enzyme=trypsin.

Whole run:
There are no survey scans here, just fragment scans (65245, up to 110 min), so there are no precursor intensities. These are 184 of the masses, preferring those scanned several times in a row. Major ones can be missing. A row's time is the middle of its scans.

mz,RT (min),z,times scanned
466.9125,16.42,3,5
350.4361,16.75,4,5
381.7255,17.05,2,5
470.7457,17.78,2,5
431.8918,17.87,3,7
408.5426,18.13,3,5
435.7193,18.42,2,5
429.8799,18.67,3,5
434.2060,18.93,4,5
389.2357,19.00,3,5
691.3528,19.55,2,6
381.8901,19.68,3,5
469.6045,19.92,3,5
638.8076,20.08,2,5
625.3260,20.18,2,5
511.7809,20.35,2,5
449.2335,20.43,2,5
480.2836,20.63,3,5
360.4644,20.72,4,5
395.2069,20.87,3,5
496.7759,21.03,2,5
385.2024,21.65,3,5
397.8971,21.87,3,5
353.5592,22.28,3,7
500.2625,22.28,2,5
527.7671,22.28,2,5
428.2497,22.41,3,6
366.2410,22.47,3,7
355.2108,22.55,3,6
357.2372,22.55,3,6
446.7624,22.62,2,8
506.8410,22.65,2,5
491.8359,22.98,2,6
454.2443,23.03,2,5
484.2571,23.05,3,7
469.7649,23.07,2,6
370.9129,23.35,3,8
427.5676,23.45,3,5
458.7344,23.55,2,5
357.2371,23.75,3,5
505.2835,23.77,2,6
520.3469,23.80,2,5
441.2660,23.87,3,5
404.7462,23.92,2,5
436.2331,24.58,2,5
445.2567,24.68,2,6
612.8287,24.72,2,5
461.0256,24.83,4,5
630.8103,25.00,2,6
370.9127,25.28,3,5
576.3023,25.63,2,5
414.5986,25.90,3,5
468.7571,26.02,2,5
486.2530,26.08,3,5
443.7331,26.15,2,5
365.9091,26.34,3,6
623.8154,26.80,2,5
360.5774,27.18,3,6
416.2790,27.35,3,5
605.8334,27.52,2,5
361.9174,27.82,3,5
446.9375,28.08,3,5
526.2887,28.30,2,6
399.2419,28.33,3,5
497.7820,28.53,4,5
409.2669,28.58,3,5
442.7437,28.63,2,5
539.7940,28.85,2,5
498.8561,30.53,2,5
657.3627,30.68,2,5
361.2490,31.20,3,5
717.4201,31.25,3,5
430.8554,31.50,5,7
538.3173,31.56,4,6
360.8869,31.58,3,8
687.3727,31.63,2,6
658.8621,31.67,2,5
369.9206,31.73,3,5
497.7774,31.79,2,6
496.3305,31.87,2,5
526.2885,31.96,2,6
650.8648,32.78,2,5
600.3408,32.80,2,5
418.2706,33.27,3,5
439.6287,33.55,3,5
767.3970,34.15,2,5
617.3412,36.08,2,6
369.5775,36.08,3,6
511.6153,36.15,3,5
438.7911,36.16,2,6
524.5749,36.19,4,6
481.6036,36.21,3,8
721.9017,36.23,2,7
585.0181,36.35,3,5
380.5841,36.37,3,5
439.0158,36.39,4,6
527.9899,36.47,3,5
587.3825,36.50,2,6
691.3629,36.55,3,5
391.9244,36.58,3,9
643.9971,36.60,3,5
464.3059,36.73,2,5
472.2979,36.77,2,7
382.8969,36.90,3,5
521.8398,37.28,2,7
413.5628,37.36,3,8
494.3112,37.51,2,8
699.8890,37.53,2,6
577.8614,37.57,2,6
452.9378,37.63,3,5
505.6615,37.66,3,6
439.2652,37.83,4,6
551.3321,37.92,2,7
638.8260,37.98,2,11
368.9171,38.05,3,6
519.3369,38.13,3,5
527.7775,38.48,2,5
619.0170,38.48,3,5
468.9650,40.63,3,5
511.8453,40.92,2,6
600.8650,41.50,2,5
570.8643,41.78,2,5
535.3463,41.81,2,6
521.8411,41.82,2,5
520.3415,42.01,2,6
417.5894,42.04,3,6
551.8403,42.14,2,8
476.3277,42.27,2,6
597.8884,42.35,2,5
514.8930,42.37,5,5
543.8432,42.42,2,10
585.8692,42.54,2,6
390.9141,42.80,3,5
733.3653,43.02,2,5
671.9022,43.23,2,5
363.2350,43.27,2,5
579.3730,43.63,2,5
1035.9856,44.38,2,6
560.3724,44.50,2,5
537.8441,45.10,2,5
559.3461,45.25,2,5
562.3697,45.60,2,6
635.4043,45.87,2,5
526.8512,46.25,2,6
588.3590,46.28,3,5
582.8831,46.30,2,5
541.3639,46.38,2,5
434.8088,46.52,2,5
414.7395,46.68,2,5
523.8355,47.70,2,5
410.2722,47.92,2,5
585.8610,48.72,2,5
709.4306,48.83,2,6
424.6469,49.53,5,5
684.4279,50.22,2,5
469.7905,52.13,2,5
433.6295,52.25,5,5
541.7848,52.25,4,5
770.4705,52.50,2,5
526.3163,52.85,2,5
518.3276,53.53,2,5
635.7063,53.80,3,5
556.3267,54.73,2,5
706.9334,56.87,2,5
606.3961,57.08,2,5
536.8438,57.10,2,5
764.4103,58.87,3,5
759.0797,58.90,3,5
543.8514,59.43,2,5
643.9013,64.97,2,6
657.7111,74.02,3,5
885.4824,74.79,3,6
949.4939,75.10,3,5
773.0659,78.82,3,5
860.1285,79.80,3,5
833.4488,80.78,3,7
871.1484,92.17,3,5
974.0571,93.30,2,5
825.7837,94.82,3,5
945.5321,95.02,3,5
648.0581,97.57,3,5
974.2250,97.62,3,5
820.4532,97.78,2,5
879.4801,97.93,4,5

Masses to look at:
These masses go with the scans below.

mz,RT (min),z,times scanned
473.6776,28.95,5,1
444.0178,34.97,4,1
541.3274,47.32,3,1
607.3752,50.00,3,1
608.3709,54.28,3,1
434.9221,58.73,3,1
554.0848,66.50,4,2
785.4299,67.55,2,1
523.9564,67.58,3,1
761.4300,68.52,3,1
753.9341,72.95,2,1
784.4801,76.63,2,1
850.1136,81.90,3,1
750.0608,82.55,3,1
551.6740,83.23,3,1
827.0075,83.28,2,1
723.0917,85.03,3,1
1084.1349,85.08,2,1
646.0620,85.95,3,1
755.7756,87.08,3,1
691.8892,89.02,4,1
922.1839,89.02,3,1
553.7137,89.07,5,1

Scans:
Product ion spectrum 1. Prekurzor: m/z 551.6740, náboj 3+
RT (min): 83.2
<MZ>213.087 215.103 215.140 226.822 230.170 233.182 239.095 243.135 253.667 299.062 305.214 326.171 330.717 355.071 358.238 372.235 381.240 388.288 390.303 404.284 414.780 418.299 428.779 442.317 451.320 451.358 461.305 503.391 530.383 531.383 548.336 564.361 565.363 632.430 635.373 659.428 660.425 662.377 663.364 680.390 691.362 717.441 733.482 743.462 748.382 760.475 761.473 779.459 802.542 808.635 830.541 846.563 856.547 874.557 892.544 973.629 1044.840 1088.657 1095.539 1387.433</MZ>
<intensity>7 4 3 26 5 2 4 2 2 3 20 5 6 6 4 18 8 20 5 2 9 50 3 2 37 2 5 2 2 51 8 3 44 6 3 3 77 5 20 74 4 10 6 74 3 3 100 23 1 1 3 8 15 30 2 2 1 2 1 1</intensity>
Shortlist:
1) [TMTpro]-LIETLVDNK[TMTpro]	confident, 99%
Fragment assignments: 215.10: internal VD | 215.14: internal TL | 243.14: internal IE | 305.21: whole tag | 390.30: a1+ | 418.30: b1+ | 451.32: y1+ | 503.39: a2+ | 531.38: b2+ | 548.34: y2-NH3+ | 565.36: y2+ | 632.43: a3+ | 660.43: b3+ | 662.38: y3-H2O+ | 663.36: y3-NH3+ | 680.39: y3+ | 733.48: a4+ | 743.46: b4-H2O+ | 761.47: b4+ | 779.46: y4+ | 846.56: a5+ | 856.55: b5-H2O+ | 874.56: b5+ | 892.54: y5+ | 973.63: b6+ | 1088.66: b7+

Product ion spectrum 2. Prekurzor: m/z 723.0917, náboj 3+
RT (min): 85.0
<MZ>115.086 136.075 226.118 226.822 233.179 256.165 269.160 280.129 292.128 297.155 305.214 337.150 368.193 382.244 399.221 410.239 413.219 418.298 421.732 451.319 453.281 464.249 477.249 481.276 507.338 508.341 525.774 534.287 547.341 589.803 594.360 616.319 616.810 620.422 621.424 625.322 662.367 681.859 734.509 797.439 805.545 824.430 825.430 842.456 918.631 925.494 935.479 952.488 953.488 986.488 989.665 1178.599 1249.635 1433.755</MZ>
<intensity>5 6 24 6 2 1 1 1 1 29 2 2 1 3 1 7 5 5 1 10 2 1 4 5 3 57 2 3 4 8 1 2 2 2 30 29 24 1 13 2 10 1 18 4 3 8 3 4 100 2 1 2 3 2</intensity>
Shortlist:
1) [TMTpro]-IEDYQPQALAILGK[TMTpro]	confident, 99%
Fragment assignments: 136.08: imm(Y) | 226.12: internal QP | 256.17: internal ALA | 292.13: internal YQ | 297.16: internal PQA | 305.21: whole tag | 410.24: internal PQAL | 418.30: b1+ | 451.32: y1+ | 481.28: internal PQALA | 508.34: y2+ | 547.34: b2+ | 594.36: internal PQALAI | 621.42: y3+ | 662.37: b3+ | 734.51: y4+ | 797.44: a4+ | 805.55: y5+ | 825.43: b4+ | 918.63: y6+ | 925.49: a5+ | 935.48: b5-H2O+ | 953.49: b5+ | 989.67: y7+ | 1178.60: b7+ | 1249.64: b8+ | 1433.76: b10+

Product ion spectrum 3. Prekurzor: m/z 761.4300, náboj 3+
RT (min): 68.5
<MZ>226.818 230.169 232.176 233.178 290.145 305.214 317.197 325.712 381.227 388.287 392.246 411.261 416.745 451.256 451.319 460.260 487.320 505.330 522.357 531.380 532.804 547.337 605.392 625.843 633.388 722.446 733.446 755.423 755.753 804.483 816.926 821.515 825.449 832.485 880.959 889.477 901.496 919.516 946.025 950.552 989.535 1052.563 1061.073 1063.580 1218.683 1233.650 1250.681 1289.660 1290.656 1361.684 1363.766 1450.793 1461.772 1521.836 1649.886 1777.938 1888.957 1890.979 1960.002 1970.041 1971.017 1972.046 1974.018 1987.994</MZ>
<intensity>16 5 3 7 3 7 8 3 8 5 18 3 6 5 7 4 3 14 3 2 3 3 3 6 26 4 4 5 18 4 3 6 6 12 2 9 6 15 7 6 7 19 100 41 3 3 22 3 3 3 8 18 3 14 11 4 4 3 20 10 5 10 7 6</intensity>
Shortlist:
1) [TMTpro]-SLQQASLWNEVK[TMTpro]DR	confident, 99%
Fragment assignments: 290.15: y2+ | 305.21: whole tag | 392.25: b1+ | 411.26: y4++ | 487.32: b2-H2O+ | 505.33: b2+ | 532.80: y6++ | 605.39: a3+ | 625.84: y7++ | 633.39: b3+ | 722.45: y3+ | 755.42: p-H2O+++ | 755.75: p-NH3+++ | 804.48: y4-NH3+ | 821.52: y4+ | 825.45: y11++ | 832.49: b5+ | 880.96: y12-NH3++ | 889.48: y12++ | 901.50: b6-H2O+ | 919.52: b6+ | 946.03: y13++ | 950.55: y5+ | 1218.68: b8+ | 1233.65: y7-NH3+ | 1250.68: y7+ | 1363.77: y8+ | 1450.79: y9+ | 1461.77: b10+ | 1521.84: y10+ | 1649.89: y11+ | 1777.94: y12+

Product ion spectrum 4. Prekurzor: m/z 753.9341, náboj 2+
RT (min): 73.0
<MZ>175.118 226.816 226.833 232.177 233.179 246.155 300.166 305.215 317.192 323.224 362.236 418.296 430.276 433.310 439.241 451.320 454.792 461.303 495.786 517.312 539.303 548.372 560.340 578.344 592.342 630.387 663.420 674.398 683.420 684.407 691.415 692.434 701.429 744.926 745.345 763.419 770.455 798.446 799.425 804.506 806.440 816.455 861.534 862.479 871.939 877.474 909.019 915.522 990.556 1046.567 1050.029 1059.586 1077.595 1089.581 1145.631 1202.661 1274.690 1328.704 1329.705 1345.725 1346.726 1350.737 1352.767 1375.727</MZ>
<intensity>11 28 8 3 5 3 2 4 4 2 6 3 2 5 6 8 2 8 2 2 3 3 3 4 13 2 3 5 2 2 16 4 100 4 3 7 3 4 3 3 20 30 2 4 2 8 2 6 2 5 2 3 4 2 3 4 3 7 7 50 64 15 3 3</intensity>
Shortlist:
1) [TMTpro]-MVGVEGLLSAAR	leaning, 65%
2) [TMTpro]-MVVGEGLLSAAR	doubtful, 5%
The peaks leave doubt about the order of one residue pair.
Fragment assignments, taking the likeliest candidate: 175.12: y1+ | 246.16: y2+ | 300.17: y3-NH3+ | 305.22: whole tag | 317.19: y3+ | 517.31: y5+ | 592.34: b3+ | 630.39: y6+ | 663.42: a4+ | 691.42: b4+ | 744.93: p-H2O++ | 798.45: y8-H2O+ | 799.43: y8-NH3+ | 816.46: y8+ | 877.47: b6+ | 915.52: y9+ | 990.56: b7+

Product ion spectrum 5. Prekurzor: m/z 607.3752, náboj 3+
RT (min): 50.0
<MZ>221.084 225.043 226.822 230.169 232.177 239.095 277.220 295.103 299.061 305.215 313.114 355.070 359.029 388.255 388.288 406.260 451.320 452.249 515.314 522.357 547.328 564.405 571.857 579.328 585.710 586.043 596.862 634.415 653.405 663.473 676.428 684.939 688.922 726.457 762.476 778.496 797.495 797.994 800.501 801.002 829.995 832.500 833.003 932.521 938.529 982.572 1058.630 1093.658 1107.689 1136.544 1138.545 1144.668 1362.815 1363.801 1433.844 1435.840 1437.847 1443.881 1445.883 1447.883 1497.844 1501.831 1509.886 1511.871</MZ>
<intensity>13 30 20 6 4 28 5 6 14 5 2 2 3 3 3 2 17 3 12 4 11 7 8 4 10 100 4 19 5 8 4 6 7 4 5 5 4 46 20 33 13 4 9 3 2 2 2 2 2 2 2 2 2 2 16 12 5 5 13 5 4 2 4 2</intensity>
Shortlist:
1) [TMTpro]-M[Oxidation]TGK[TMTpro]DVLK[TMTpro]	fairly confident, 90%
Fragment assignments: 305.22: whole tag | 451.32: y1+ | 452.25: b1+ | 564.41: y2+ | 579.33: b5++ | 586.04: p-CH4SO+++ | 634.42: y6++ | 663.47: y3+ | 676.43: y7-NH3++ | 684.94: y7++ | 778.50: y4+

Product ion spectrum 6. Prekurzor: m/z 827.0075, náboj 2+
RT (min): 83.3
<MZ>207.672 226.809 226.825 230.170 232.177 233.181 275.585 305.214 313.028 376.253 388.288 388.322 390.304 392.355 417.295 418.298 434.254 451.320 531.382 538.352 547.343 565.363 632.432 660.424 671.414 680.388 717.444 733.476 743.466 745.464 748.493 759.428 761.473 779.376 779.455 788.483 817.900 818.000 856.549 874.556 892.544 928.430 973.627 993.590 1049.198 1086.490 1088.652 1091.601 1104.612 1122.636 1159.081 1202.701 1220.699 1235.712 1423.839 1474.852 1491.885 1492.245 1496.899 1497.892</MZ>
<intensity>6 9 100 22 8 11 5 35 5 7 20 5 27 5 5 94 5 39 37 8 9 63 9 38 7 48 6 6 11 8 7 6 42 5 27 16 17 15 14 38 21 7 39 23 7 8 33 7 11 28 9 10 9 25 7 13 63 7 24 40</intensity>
The same neutral mass as scan 1, at another charge and at about the same time. Shared peaks include scan 1's b5+, b6+, b7+, y1+, y2+, y3+, y4+ and y5+.
Shortlist:
1) [TMTpro]-LIETLVDNK[TMTpro]	confident, 99%
Fragment assignments: 305.21: whole tag | 390.30: a1+ | 418.30: b1+ | 451.32: y1+ | 531.38: b2+ | 565.36: y2+ | 632.43: a3+ | 660.42: b3+ | 680.39: y3+ | 733.48: a4+ | 743.47: b4-H2O+ | 761.47: b4+ | 779.46: y4+ | 818.00: p-H2O++ | 856.55: b5-H2O+ | 874.56: b5+ | 892.54: y5+ | 973.63: b6+ | 993.59: y6+ | 1088.65: b7+ | 1104.61: y7-H2O+ | 1122.64: y7+ | 1202.70: b8+ | 1235.71: y8+

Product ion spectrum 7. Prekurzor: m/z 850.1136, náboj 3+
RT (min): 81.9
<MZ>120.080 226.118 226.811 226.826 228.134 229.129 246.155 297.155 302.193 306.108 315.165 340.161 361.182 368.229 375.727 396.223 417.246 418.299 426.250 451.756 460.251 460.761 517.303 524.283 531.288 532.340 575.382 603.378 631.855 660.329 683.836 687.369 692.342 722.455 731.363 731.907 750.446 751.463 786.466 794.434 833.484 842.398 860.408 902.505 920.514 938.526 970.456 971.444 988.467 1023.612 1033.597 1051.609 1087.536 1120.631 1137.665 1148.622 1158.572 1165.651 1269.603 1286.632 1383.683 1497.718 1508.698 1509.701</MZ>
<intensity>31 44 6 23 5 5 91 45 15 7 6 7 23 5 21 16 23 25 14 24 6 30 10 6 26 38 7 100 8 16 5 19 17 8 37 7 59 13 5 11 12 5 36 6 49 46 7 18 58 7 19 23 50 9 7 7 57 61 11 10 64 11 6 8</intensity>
Shortlist:
1) [TMTpro]-LNAFTSLNPQAVQEAEAVDAR	confident, 99%
Fragment assignments: 120.08: imm(F) | 226.12: internal PQ | 228.13: internal LN | 229.13: y2-NH3+ | 246.16: y2+ | 297.16: internal PQA | 315.17: internal SLN | 340.16: internal NPQ | 361.18: y3+ | 396.22: internal PQAV | 418.30: b1+ | 460.25: y4+ | 524.28: internal PQAVQ | 531.29: y5+ | 532.34: b2+ | 575.38: a3+ | 603.38: b3+ | 660.33: y6+ | 683.84: y13-NH3++ | 692.34: y13++ | 722.46: a4+ | 731.36: y7+ | 750.45: b4+ | 833.48: b5-H2O+ | 842.40: y8-H2O+ | 860.41: y8+ | 920.51: b6-H2O+ | 938.53: b6+ | 970.46: y9-H2O+ | 971.44: y9-NH3+ | 988.47: y9+ | 1023.61: a7+ | 1033.60: b7-H2O+ | 1051.61: b7+ | 1087.54: y10+ | 1148.62: b8-NH3+ | 1158.57: y11+ | 1165.65: b8+ | 1269.60: y12-NH3+ | 1286.63: y12+ | 1383.68: y13+ | 1497.72: y14+

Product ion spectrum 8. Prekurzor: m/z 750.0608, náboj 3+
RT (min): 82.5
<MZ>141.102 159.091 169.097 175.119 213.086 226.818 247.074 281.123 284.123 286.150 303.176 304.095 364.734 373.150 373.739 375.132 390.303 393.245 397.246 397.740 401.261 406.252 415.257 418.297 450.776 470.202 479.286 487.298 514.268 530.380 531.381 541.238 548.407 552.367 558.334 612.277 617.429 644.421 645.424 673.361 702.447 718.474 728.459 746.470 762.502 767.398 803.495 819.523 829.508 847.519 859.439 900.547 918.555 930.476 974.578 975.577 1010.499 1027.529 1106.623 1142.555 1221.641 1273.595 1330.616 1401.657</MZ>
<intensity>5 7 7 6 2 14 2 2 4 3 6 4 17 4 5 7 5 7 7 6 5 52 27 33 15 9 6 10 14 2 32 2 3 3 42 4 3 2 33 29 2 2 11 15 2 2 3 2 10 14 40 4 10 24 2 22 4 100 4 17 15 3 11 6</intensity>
Shortlist:
1) [TMTpro]-LLNTTAGMDPAWDAAIQR	confident, 99%
Fragment assignments: 141.10: internal PA-CO | 159.09: imm(W) | 169.10: internal PA | 175.12: y1+ | 213.09: internal DP | 247.07: internal MD | 284.12: internal DPA | 286.15: y2-NH3+ | 303.18: y2+ | 304.10: internal GMD | 373.15: internal AWD | 375.13: internal AGMD | 390.30: a1+ | 418.30: b1+ | 470.20: internal DPAW | 487.30: y4+ | 514.27: y9++ | 531.38: b2+ | 541.24: internal PAWDA | 558.33: y5+ | 612.28: internal PAWDAA | 617.43: a3+ | 645.42: b3+ | 673.36: y6+ | 718.47: a4+ | 728.46: b4-H2O+ | 746.47: b4+ | 819.52: a5+ | 829.51: b5-H2O+ | 847.52: b5+ | 859.44: y7+ | 900.55: b6-H2O+ | 918.56: b6+ | 930.48: y8+ | 975.58: b7+ | 1010.50: y9-NH3+ | 1027.53: y9+ | 1106.62: b8+ | 1142.56: y10+ | 1221.64: b9+ | 1273.60: y11+ | 1330.62: y12+ | 1401.66: y13+

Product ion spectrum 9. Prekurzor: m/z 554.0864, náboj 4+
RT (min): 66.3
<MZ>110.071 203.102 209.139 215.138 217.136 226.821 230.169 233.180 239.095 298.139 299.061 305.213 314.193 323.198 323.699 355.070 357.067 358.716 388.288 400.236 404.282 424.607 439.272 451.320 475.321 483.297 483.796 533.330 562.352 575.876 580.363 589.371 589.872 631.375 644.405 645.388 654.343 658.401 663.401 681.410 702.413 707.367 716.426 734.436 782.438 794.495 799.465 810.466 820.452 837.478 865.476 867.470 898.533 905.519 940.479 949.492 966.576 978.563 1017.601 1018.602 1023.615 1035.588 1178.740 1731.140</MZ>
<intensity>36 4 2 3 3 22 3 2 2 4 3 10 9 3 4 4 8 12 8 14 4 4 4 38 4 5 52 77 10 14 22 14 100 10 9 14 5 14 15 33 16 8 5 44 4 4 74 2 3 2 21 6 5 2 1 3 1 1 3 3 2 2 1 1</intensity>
Shortlist:
1) [TMTpro]-NK[TMTpro]DVIHVPAETLLR	confident, 99%
Fragment assignments: 110.07: imm(H) | 215.14: internal TL | 298.14: internal PAE | 305.21: whole tag | 400.24: y7++ | 439.27: b6+++ | 483.80: b3++ | 533.33: b4++ | 589.87: b5++ | 631.38: y5+ | 658.40: b6++ | 702.41: y6+ | 782.44: y7-NH3+ | 799.47: y7+ | 898.53: y8+ | 966.58: b3+ | 1035.59: y9+ | 1178.74: b5+
Another precursor seems to contribute: [TMTpro]-GLSTAMITEK[TMTpro] [z=3] - 451.32: y1+ | 475.32: b2+ | 562.35: b3+ | 580.36: y2+ | 663.40: b4+ | 681.41: y3+ | 734.44: b5+ | 794.50: y4+ | 865.48: b6+ | 978.56: b7+

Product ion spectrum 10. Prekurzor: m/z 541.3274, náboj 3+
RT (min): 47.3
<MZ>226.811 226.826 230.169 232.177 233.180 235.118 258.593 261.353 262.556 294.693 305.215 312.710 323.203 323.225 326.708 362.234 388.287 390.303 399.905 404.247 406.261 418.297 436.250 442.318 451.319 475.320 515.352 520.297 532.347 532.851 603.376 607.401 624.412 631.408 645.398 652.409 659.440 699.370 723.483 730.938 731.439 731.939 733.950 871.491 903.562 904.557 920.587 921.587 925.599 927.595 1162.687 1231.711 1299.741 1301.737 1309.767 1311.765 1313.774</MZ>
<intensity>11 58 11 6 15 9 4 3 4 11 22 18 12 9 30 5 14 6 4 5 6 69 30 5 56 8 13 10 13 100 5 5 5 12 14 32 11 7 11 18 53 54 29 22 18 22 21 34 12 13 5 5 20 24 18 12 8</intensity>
Shortlist:
1) [TMTpro]-LPHVPEGHK[TMTpro]	confident, 99%
Fragment assignments: 294.69: y2++ | 305.22: whole tag | 323.20: y3++ | 326.71: b3++ | 390.30: a1+ | 418.30: b1+ | 436.25: y5++ | 451.32: y1+ | 515.35: b2+ | 624.41: a3+ | 645.40: y3+ | 652.41: b3+ | 871.49: y5+

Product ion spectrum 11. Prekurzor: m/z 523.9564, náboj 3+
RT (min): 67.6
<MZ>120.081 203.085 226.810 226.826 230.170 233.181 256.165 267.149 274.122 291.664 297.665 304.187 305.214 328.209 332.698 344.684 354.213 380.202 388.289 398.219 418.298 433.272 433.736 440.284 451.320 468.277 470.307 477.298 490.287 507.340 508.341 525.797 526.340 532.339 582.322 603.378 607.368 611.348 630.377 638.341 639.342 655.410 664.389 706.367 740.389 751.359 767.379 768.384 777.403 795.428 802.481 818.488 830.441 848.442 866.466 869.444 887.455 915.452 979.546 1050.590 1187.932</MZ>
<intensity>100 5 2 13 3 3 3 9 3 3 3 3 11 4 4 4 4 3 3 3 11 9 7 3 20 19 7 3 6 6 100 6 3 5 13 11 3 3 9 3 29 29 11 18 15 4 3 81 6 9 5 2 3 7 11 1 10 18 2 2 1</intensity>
Shortlist:
1) [TMTpro]-YNGEFFGK[TMTpro]	confident, 99%
Fragment assignments: 120.08: imm(F) | 305.21: whole tag | 328.21: y3++ | 440.28: a1+ | 451.32: y1+ | 468.28: b1+ | 508.34: y2+ | 582.32: b2+ | 611.35: a3+ | 639.34: b3+ | 655.41: y3+ | 740.39: a4+ | 751.36: b4-NH3+ | 768.38: b4+ | 802.48: y4+ | 887.46: a5+ | 915.45: b5+

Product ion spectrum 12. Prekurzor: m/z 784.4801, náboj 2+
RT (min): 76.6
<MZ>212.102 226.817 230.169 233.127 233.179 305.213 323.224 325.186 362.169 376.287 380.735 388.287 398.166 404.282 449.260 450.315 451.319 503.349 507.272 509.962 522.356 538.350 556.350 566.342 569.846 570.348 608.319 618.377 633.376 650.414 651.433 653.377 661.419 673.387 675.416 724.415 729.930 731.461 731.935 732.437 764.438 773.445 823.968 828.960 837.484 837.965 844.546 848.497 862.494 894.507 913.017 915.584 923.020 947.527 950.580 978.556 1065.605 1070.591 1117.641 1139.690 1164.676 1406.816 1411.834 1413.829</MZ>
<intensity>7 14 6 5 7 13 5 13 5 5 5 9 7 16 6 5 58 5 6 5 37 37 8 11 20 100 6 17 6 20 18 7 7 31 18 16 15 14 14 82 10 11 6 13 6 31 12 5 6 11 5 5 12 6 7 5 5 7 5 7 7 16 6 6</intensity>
Shortlist:
1) [TMTpro]-VVDLIASDK[TMTpro]	confident, 99%
Fragment assignments: 305.21: whole tag | 376.29: a1+ | 404.28: b1+ | 451.32: y1+ | 503.35: b2+ | 566.34: y2+ | 618.38: b3+ | 653.38: y3+ | 724.42: y4+ | 731.46: b4+ | 844.55: b5+ | 915.58: b6+ | 950.58: y6+ | 1065.61: y7+ | 1117.64: b8+ | 1164.68: y8+

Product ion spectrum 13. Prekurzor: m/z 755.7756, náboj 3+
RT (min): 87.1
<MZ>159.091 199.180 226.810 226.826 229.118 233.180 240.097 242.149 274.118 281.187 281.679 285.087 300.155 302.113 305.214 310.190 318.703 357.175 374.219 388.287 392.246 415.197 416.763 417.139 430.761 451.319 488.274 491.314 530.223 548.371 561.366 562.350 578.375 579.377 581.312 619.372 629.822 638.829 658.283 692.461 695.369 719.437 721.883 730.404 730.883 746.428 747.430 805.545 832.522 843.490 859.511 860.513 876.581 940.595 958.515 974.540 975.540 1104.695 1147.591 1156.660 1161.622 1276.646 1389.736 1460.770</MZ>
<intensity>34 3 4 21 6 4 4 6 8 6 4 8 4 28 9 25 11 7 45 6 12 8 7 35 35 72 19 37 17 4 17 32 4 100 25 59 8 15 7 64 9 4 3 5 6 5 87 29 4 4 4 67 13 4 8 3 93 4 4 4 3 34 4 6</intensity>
Shortlist:
1) [TMTpro]-SVQQIDWDLALIQK[TMTpro]	confident, 99%
Fragment assignments: 159.09: imm(W) | 229.12: internal ID | 242.15: internal QI | 274.12: internal DW-CO | 281.68: y2-NH3++ | 300.16: internal DLA | 302.11: internal DW | 305.21: whole tag | 357.18: internal QID | 392.25: b1+ | 415.20: internal IDW | 417.14: internal DWD | 451.32: y1+ | 491.31: b2+ | 530.22: internal IDWD | 561.37: y2-H2O+ | 562.35: y2-NH3+ | 579.38: y2+ | 619.37: b3+ | 692.46: y3+ | 719.44: a4+ | 730.40: b4-NH3+ | 747.43: b4+ | 805.55: y4+ | 832.52: a5+ | 843.49: b5-NH3+ | 860.51: b5+ | 876.58: y5+ | 958.52: b6-NH3+ | 975.54: b6+ | 1104.70: y7+ | 1161.62: b7+ | 1276.65: b8+ | 1389.74: b9+ | 1460.77: b10+

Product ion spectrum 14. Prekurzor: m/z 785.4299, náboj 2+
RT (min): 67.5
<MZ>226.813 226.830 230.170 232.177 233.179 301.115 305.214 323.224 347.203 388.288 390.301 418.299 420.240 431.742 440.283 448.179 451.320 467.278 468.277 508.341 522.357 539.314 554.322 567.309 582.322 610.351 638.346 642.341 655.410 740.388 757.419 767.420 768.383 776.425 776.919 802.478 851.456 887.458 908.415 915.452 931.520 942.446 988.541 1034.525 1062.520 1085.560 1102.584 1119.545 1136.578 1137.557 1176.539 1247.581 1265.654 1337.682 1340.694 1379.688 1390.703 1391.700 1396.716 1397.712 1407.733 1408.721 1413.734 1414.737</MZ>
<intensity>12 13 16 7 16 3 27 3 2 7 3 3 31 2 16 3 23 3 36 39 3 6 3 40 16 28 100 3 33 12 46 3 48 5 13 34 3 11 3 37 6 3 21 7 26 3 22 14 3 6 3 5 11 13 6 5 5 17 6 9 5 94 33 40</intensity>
The same neutral mass as scan 11, in a different charge state and at about the same time. The peaks in common include that scan's b1+, b2+, b4+, b5+, y1+, y2+, y3+ and y4+.
Shortlist:
1) [TMTpro]-YNGEFFGK[TMTpro]	confident, 99%
Fragment assignments: 301.12: internal NGE | 305.21: whole tag | 440.28: a1+ | 448.18: internal NGEF | 451.32: y1+ | 468.28: b1+ | 508.34: y2+ | 554.32: a2+ | 582.32: b2+ | 655.41: y3+ | 740.39: a4+ | 768.38: b4+ | 776.43: p-H2O++ | 776.92: p-NH3++ | 802.48: y4+ | 887.46: a5+ | 915.45: b5+ | 931.52: y5+ | 988.54: y6+ | 1034.53: a6+ | 1062.52: b6+ | 1085.56: y7-NH3+ | 1102.58: y7+ | 1119.55: b7+

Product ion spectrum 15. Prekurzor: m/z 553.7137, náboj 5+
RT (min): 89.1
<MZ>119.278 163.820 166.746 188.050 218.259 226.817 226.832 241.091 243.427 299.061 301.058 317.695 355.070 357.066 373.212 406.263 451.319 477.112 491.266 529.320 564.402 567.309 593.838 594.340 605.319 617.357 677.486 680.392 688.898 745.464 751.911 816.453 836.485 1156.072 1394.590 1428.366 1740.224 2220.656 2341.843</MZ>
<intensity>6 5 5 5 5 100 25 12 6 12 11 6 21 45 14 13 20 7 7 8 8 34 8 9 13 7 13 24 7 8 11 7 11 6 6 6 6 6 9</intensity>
Shortlist:
1) [TMTpro]-FDIVGINSLDSIEGDAHLLK[TMTpro]	fairly confident, 90%
Fragment assignments: 451.32: y1+ | 529.32: y7++ | 564.40: y2+ | 567.31: b2+ | 593.84: y8++ | 594.34: y8++ 13C | 677.49: y3+ | 680.39: b3+ | 836.49: b5+

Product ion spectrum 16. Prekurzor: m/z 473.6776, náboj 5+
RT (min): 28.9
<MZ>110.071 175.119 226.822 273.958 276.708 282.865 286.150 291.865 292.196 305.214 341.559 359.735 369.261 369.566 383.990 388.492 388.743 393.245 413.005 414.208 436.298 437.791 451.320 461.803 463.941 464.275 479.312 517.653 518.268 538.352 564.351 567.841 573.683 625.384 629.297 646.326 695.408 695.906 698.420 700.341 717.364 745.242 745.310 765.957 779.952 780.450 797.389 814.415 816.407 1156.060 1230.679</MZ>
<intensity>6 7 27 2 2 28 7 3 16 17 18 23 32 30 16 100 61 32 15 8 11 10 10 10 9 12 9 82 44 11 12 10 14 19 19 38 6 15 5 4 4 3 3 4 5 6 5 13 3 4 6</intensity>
Shortlist:
1) [TMTpro]-K[TMTpro]HK[TMTpro]EDPAQSQQR	confident, 99%
Fragment assignments: 110.07: imm(H) | 175.12: y1+ | 286.15: y2-NH3+ | 292.20: b2+++ | 305.21: whole tag | 369.26: b1++ | 414.21: y3-NH3+ | 436.30: b3+++ | 437.79: b2++ | 479.31: b4+++ | 517.65: b5+++ | 518.27: y4+ | 573.68: b7+++ | 629.30: y5-NH3+ | 646.33: y5+ | 700.34: y6-NH3+ | 717.36: y6+ | 797.39: y7-NH3+ | 814.42: y7+

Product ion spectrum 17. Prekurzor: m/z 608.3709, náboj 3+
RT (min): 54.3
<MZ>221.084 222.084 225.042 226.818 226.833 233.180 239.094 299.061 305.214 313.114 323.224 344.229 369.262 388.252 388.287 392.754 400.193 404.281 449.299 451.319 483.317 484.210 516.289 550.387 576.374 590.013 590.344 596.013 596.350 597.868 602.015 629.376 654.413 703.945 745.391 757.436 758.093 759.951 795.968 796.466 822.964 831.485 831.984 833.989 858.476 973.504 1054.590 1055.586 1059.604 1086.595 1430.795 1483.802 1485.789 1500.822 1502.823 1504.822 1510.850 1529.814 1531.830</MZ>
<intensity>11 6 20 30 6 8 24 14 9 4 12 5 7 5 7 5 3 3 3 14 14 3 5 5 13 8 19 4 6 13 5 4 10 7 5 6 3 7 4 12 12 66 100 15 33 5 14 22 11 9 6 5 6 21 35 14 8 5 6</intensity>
Shortlist:
1) [TMTpro]-K[TMTpro]LDTQLVNAGR	confident, 99%
Fragment assignments: 305.21: whole tag | 369.26: b1++ | 400.19: y4-NH3+ | 483.32: b3++ | 516.29: y5+ | 597.87: b5++ | 629.38: y6+ | 654.41: b6++ | 703.95: b7++ | 757.44: y7+ | 858.48: y8+ | 973.50: y9+ | 1086.60: y10+

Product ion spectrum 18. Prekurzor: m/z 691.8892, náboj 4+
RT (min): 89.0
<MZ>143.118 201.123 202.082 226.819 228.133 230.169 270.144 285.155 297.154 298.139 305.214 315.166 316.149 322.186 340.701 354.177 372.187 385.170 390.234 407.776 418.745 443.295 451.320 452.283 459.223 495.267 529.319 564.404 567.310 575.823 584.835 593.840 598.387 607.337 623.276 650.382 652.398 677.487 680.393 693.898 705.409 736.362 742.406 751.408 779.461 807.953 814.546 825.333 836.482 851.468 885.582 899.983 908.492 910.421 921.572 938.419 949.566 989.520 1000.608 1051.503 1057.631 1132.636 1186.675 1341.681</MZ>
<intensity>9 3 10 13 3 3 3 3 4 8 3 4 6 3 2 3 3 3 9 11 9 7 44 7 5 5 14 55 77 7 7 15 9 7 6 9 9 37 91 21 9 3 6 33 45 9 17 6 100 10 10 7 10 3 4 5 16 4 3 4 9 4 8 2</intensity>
Same neutral mass as scan 15, at another charge and at about the same time. Shared peaks include scan 15's b2+, b3+, b5+, y1+, y2+, y3+, y7++ and y8++.
Shortlist:
1) [TMTpro]-FDIVGINSLDSIEGDAHLLK[TMTpro]	confident, 99%
Fragment assignments: 201.12: internal SL | 202.08: internal NS | 228.13: internal IN | 285.16: internal GIN | 297.15: internal INS-H2O | 298.14: internal SLD-H2O | 305.21: whole tag | 315.17: internal INS | 316.15: internal SLD | 322.19: internal AHL | 372.19: internal GINS | 407.78: y4++ | 443.30: y5++ | 451.32: y1+ | 452.28: b1+ | 529.32: y7++ | 564.40: y2+ | 567.31: b2+ | 584.84: y8-H2O++ | 593.84: y8++ | 650.38: y9++ | 652.40: a3+ | 677.49: y3+ | 680.39: b3+ | 693.90: y10++ | 742.41: y11-H2O++ | 751.41: y11++ | 779.46: b4+ | 807.95: y12++ | 814.55: y4+ | 836.48: b5+ | 851.47: y13++ | 885.58: y5+ | 899.98: y14-NH3++ | 908.49: y14++ | 921.57: a6+ | 949.57: b6+ | 1000.61: y6+ | 1057.63: y7+ | 1132.64: b8-H2O+ | 1186.68: y8+

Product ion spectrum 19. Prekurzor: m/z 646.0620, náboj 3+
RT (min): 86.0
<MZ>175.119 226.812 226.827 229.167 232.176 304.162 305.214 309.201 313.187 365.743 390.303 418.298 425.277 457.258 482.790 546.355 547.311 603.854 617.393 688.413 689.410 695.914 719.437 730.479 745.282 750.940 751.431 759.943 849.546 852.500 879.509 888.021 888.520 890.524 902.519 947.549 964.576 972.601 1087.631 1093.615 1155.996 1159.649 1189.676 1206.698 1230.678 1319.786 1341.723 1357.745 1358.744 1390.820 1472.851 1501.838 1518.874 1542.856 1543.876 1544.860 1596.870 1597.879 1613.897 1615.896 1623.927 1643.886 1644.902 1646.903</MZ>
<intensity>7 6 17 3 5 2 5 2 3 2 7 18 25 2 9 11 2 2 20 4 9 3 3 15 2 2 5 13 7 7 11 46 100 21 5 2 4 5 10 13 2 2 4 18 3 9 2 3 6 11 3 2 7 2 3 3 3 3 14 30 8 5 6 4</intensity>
Shortlist:
1) [TMTpro]-IQAIIEDIK[TMTpro]ER	confident, 99%
Fragment assignments: 175.12: y1+ | 304.16: y2+ | 305.21: whole tag | 313.19: internal QAI | 390.30: a1+ | 418.30: b1+ | 425.28: y4++ | 482.79: y5++ | 546.36: b2+ | 547.31: y6++ | 603.85: y7++ | 617.39: b3+ | 695.91: y9++ | 719.44: y3-NH3+ | 730.48: b4+ | 750.94: y10-H2O++ | 751.43: y10-NH3++ | 759.94: y10++ | 849.55: y4+ | 947.55: y5-NH3+ | 964.58: y5+ | 972.60: b6+ | 1087.63: b7+ | 1093.62: y6+ | 1189.68: y7-NH3+ | 1206.70: y7+ | 1319.79: y8+ | 1390.82: y9+ | 1518.87: y10+

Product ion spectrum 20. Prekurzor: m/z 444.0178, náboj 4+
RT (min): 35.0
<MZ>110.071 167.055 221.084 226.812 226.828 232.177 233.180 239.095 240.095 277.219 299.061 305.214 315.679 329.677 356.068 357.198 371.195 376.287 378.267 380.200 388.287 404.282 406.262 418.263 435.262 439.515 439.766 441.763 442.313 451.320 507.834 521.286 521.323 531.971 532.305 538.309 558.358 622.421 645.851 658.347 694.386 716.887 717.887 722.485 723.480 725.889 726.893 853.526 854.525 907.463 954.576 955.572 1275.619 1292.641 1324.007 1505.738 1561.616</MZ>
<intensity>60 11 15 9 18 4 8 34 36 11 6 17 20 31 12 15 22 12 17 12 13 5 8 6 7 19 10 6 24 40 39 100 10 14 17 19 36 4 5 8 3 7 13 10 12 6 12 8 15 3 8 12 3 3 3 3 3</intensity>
Shortlist:
1) [TMTpro]-TDHTMK[TMTpro]K[TMTpro]	confident, 99%
Fragment assignments: 110.07: imm(H) | 305.21: whole tag | 329.68: b3++ | 371.20: b4-H2O++ | 378.27: a1+ | 380.20: b4++ | 406.26: b1+ | 418.26: y5+++ | 439.52: p-H2O++++ | 439.77: p-H2O++++ 13C | 442.31: y2++ | 451.32: y1+ | 507.83: y3++ | 521.29: b2+ | 558.36: y4++ | 658.35: b3+

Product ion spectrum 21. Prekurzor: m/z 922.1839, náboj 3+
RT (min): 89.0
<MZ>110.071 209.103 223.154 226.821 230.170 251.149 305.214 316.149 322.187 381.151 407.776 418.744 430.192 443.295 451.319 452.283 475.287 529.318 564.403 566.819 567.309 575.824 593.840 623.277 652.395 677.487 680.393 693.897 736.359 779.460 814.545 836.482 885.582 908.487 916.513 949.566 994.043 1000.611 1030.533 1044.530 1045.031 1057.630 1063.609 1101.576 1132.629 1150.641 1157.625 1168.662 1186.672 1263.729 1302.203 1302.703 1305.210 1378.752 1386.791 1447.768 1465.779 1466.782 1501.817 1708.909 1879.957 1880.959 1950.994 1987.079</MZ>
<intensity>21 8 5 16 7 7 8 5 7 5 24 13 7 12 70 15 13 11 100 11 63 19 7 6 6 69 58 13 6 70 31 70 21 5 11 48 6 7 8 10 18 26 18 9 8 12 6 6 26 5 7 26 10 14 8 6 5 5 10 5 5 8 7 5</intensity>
Same neutral mass as scan 18, at another charge and at about the same time. Recurring here: scan 18's y5++, y6+, y7+, y7++, y8+, y8++, y10++ and y14++.
Shortlist:
1) [TMTpro]-FDIVGINSLDSIEGDAHLLK[TMTpro]	confident, 99%
Fragment assignments: 110.07: imm(H) | 209.10: internal AH | 223.15: internal HL-CO | 251.15: internal HL | 305.21: whole tag | 316.15: internal SLD | 322.19: internal AHL | 381.15: internal GDAH | 407.78: y4++ | 430.19: internal NSLD | 443.30: y5++ | 451.32: y1+ | 452.28: b1+ | 529.32: y7++ | 564.40: y2+ | 567.31: b2+ | 593.84: y8++ | 652.40: a3+ | 677.49: y3+ | 680.39: b3+ | 693.90: y10++ | 779.46: b4+ | 814.55: y4+ | 836.48: b5+ | 885.58: y5+ | 908.49: y14++ | 916.51: p-NH3+++ | 949.57: b6+ | 1000.61: y6+ | 1044.53: b17++ | 1045.03: b17++ 13C | 1057.63: y7+ | 1063.61: b7+ | 1132.63: b8-H2O+ | 1150.64: b8+ | 1168.66: y8-H2O+ | 1186.67: y8+ | 1263.73: b9+ | 1378.75: b10+ | 1386.79: y10+ | 1447.77: b11-H2O+ | 1465.78: b11+ | 1466.78: b11+ 13C | 1501.82: y11+ | 1879.96: b15+ | 1880.96: b15+ 13C | 1950.99: b16+

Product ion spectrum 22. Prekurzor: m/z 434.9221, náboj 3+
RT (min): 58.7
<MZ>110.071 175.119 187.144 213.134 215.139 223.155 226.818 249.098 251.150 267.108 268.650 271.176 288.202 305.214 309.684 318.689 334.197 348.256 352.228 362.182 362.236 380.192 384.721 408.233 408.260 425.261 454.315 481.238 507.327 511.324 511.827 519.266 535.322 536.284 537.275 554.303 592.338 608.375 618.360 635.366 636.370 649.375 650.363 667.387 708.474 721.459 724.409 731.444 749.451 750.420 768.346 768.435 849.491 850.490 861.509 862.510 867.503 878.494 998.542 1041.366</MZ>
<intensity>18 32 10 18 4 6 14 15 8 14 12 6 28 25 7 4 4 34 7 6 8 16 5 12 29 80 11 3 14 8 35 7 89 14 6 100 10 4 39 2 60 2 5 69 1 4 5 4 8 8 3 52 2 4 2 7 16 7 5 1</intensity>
Shortlist:
1) [TMTpro]-MVTLEHLR	confident, 99%
Fragment assignments: 110.07: imm(H) | 175.12: y1+ | 187.14: internal TL-CO | 213.13: y3++ | 215.14: internal TL | 223.16: internal HL-CO | 249.10: internal EH-H2O | 251.15: internal HL | 267.11: internal EH | 268.65: y4-H2O++ | 271.18: y2-NH3+ | 288.20: y2+ | 305.21: whole tag | 334.20: y5++ | 362.18: internal LEH-H2O | 380.19: internal LEH | 384.72: y6++ | 408.23: y3-NH3+ | 408.26: a1+ | 425.26: y3+ | 481.24: internal TLEH | 507.33: a2+ | 535.32: b2+ | 537.28: y4-NH3+ | 554.30: y4+ | 608.38: a3+ | 618.36: b3-H2O+ | 636.37: b3+ | 649.38: y5-H2O+ | 650.36: y5-NH3+ | 667.39: y5+ | 721.46: a4+ | 731.44: b4-H2O+ | 749.45: b4+ | 750.42: y6-H2O+ | 768.44: y6+ | 849.49: y7-H2O+ | 867.50: y7+ | 878.49: b5+

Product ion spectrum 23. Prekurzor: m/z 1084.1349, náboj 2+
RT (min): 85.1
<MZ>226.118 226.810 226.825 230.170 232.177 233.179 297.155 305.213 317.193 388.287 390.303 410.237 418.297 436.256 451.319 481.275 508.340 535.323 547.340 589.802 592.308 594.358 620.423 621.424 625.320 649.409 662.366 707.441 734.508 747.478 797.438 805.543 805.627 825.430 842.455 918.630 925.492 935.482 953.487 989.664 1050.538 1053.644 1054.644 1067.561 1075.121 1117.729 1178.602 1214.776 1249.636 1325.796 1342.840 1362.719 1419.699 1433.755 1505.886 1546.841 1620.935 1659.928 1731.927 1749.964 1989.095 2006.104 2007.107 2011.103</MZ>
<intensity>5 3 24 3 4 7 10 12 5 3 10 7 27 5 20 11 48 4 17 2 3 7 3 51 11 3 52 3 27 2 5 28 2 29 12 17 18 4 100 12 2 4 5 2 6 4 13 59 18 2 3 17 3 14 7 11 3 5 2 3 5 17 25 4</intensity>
The same neutral mass as scan 2, at another charge and at about the same time. Recurring here: scan 2's b10+, y1+, y2+, y3+, y4+, y5+, y6+ and y7+.
Shortlist:
1) [TMTpro]-IEDYQPQALAILGK[TMTpro]	confident, 99%
Fragment assignments: 226.12: internal QP | 297.16: internal PQA | 305.21: whole tag | 390.30: a1+ | 410.24: internal PQAL | 418.30: b1+ | 451.32: y1+ | 481.28: internal PQALA | 508.34: y2+ | 547.34: b2+ | 594.36: internal PQALAI | 621.42: y3+ | 662.37: b3+ | 734.51: y4+ | 797.44: a4+ | 805.54: y5+ | 825.43: b4+ | 918.63: y6+ | 925.49: a5+ | 935.48: b5-H2O+ | 953.49: b5+ | 989.66: y7+ | 1050.54: b6+ | 1075.12: p-H2O++ | 1117.73: y8+ | 1178.60: b7+ | 1214.78: y9+ | 1249.64: b8+ | 1325.80: y10-NH3+ | 1342.84: y10+ | 1362.72: b9+ | 1433.76: b10+ | 1505.89: y11+ | 1546.84: b11+ | 1620.94: y12+ | 1659.93: b12+ | 1749.96: y13+

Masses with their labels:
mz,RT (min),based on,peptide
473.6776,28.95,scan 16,[TMTpro]-K[TMTpro]HK[TMTpro]EDPAQSQQR
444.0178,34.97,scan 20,[TMTpro]-TDHTMK[TMTpro]K[TMTpro]
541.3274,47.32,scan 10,[TMTpro]-LPHVPEGHK[TMTpro]
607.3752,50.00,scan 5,[TMTpro]-M[Oxidation]TGK[TMTpro]DVLK[TMTpro]
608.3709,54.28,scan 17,[TMTpro]-K[TMTpro]LDTQLVNAGR
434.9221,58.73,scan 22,[TMTpro]-MVTLEHLR
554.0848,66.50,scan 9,[TMTpro]-NK[TMTpro]DVIHVPAETLLR
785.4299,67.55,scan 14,[TMTpro]-YNGEFFGK[TMTpro]
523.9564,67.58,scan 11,[TMTpro]-YNGEFFGK[TMTpro]
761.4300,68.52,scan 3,[TMTpro]-SLQQASLWNEVK[TMTpro]DR
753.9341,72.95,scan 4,[TMTpro]-MVGVEGLLSAAR (uncertain)
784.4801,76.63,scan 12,[TMTpro]-VVDLIASDK[TMTpro]
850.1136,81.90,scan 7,[TMTpro]-LNAFTSLNPQAVQEAEAVDAR
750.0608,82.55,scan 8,[TMTpro]-LLNTTAGMDPAWDAAIQR
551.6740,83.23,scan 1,[TMTpro]-LIETLVDNK[TMTpro]
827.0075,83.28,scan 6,[TMTpro]-LIETLVDNK[TMTpro]
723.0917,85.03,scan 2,[TMTpro]-IEDYQPQALAILGK[TMTpro]
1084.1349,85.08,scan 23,[TMTpro]-IEDYQPQALAILGK[TMTpro]
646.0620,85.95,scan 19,[TMTpro]-IQAIIEDIK[TMTpro]ER
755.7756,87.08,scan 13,[TMTpro]-SVQQIDWDLALIQK[TMTpro]
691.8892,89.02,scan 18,[TMTpro]-FDIVGINSLDSIEGDAHLLK[TMTpro]
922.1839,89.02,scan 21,[TMTpro]-FDIVGINSLDSIEGDAHLLK[TMTpro]
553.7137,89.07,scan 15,[TMTpro]-FDIVGINSLDSIEGDAHLLK[TMTpro]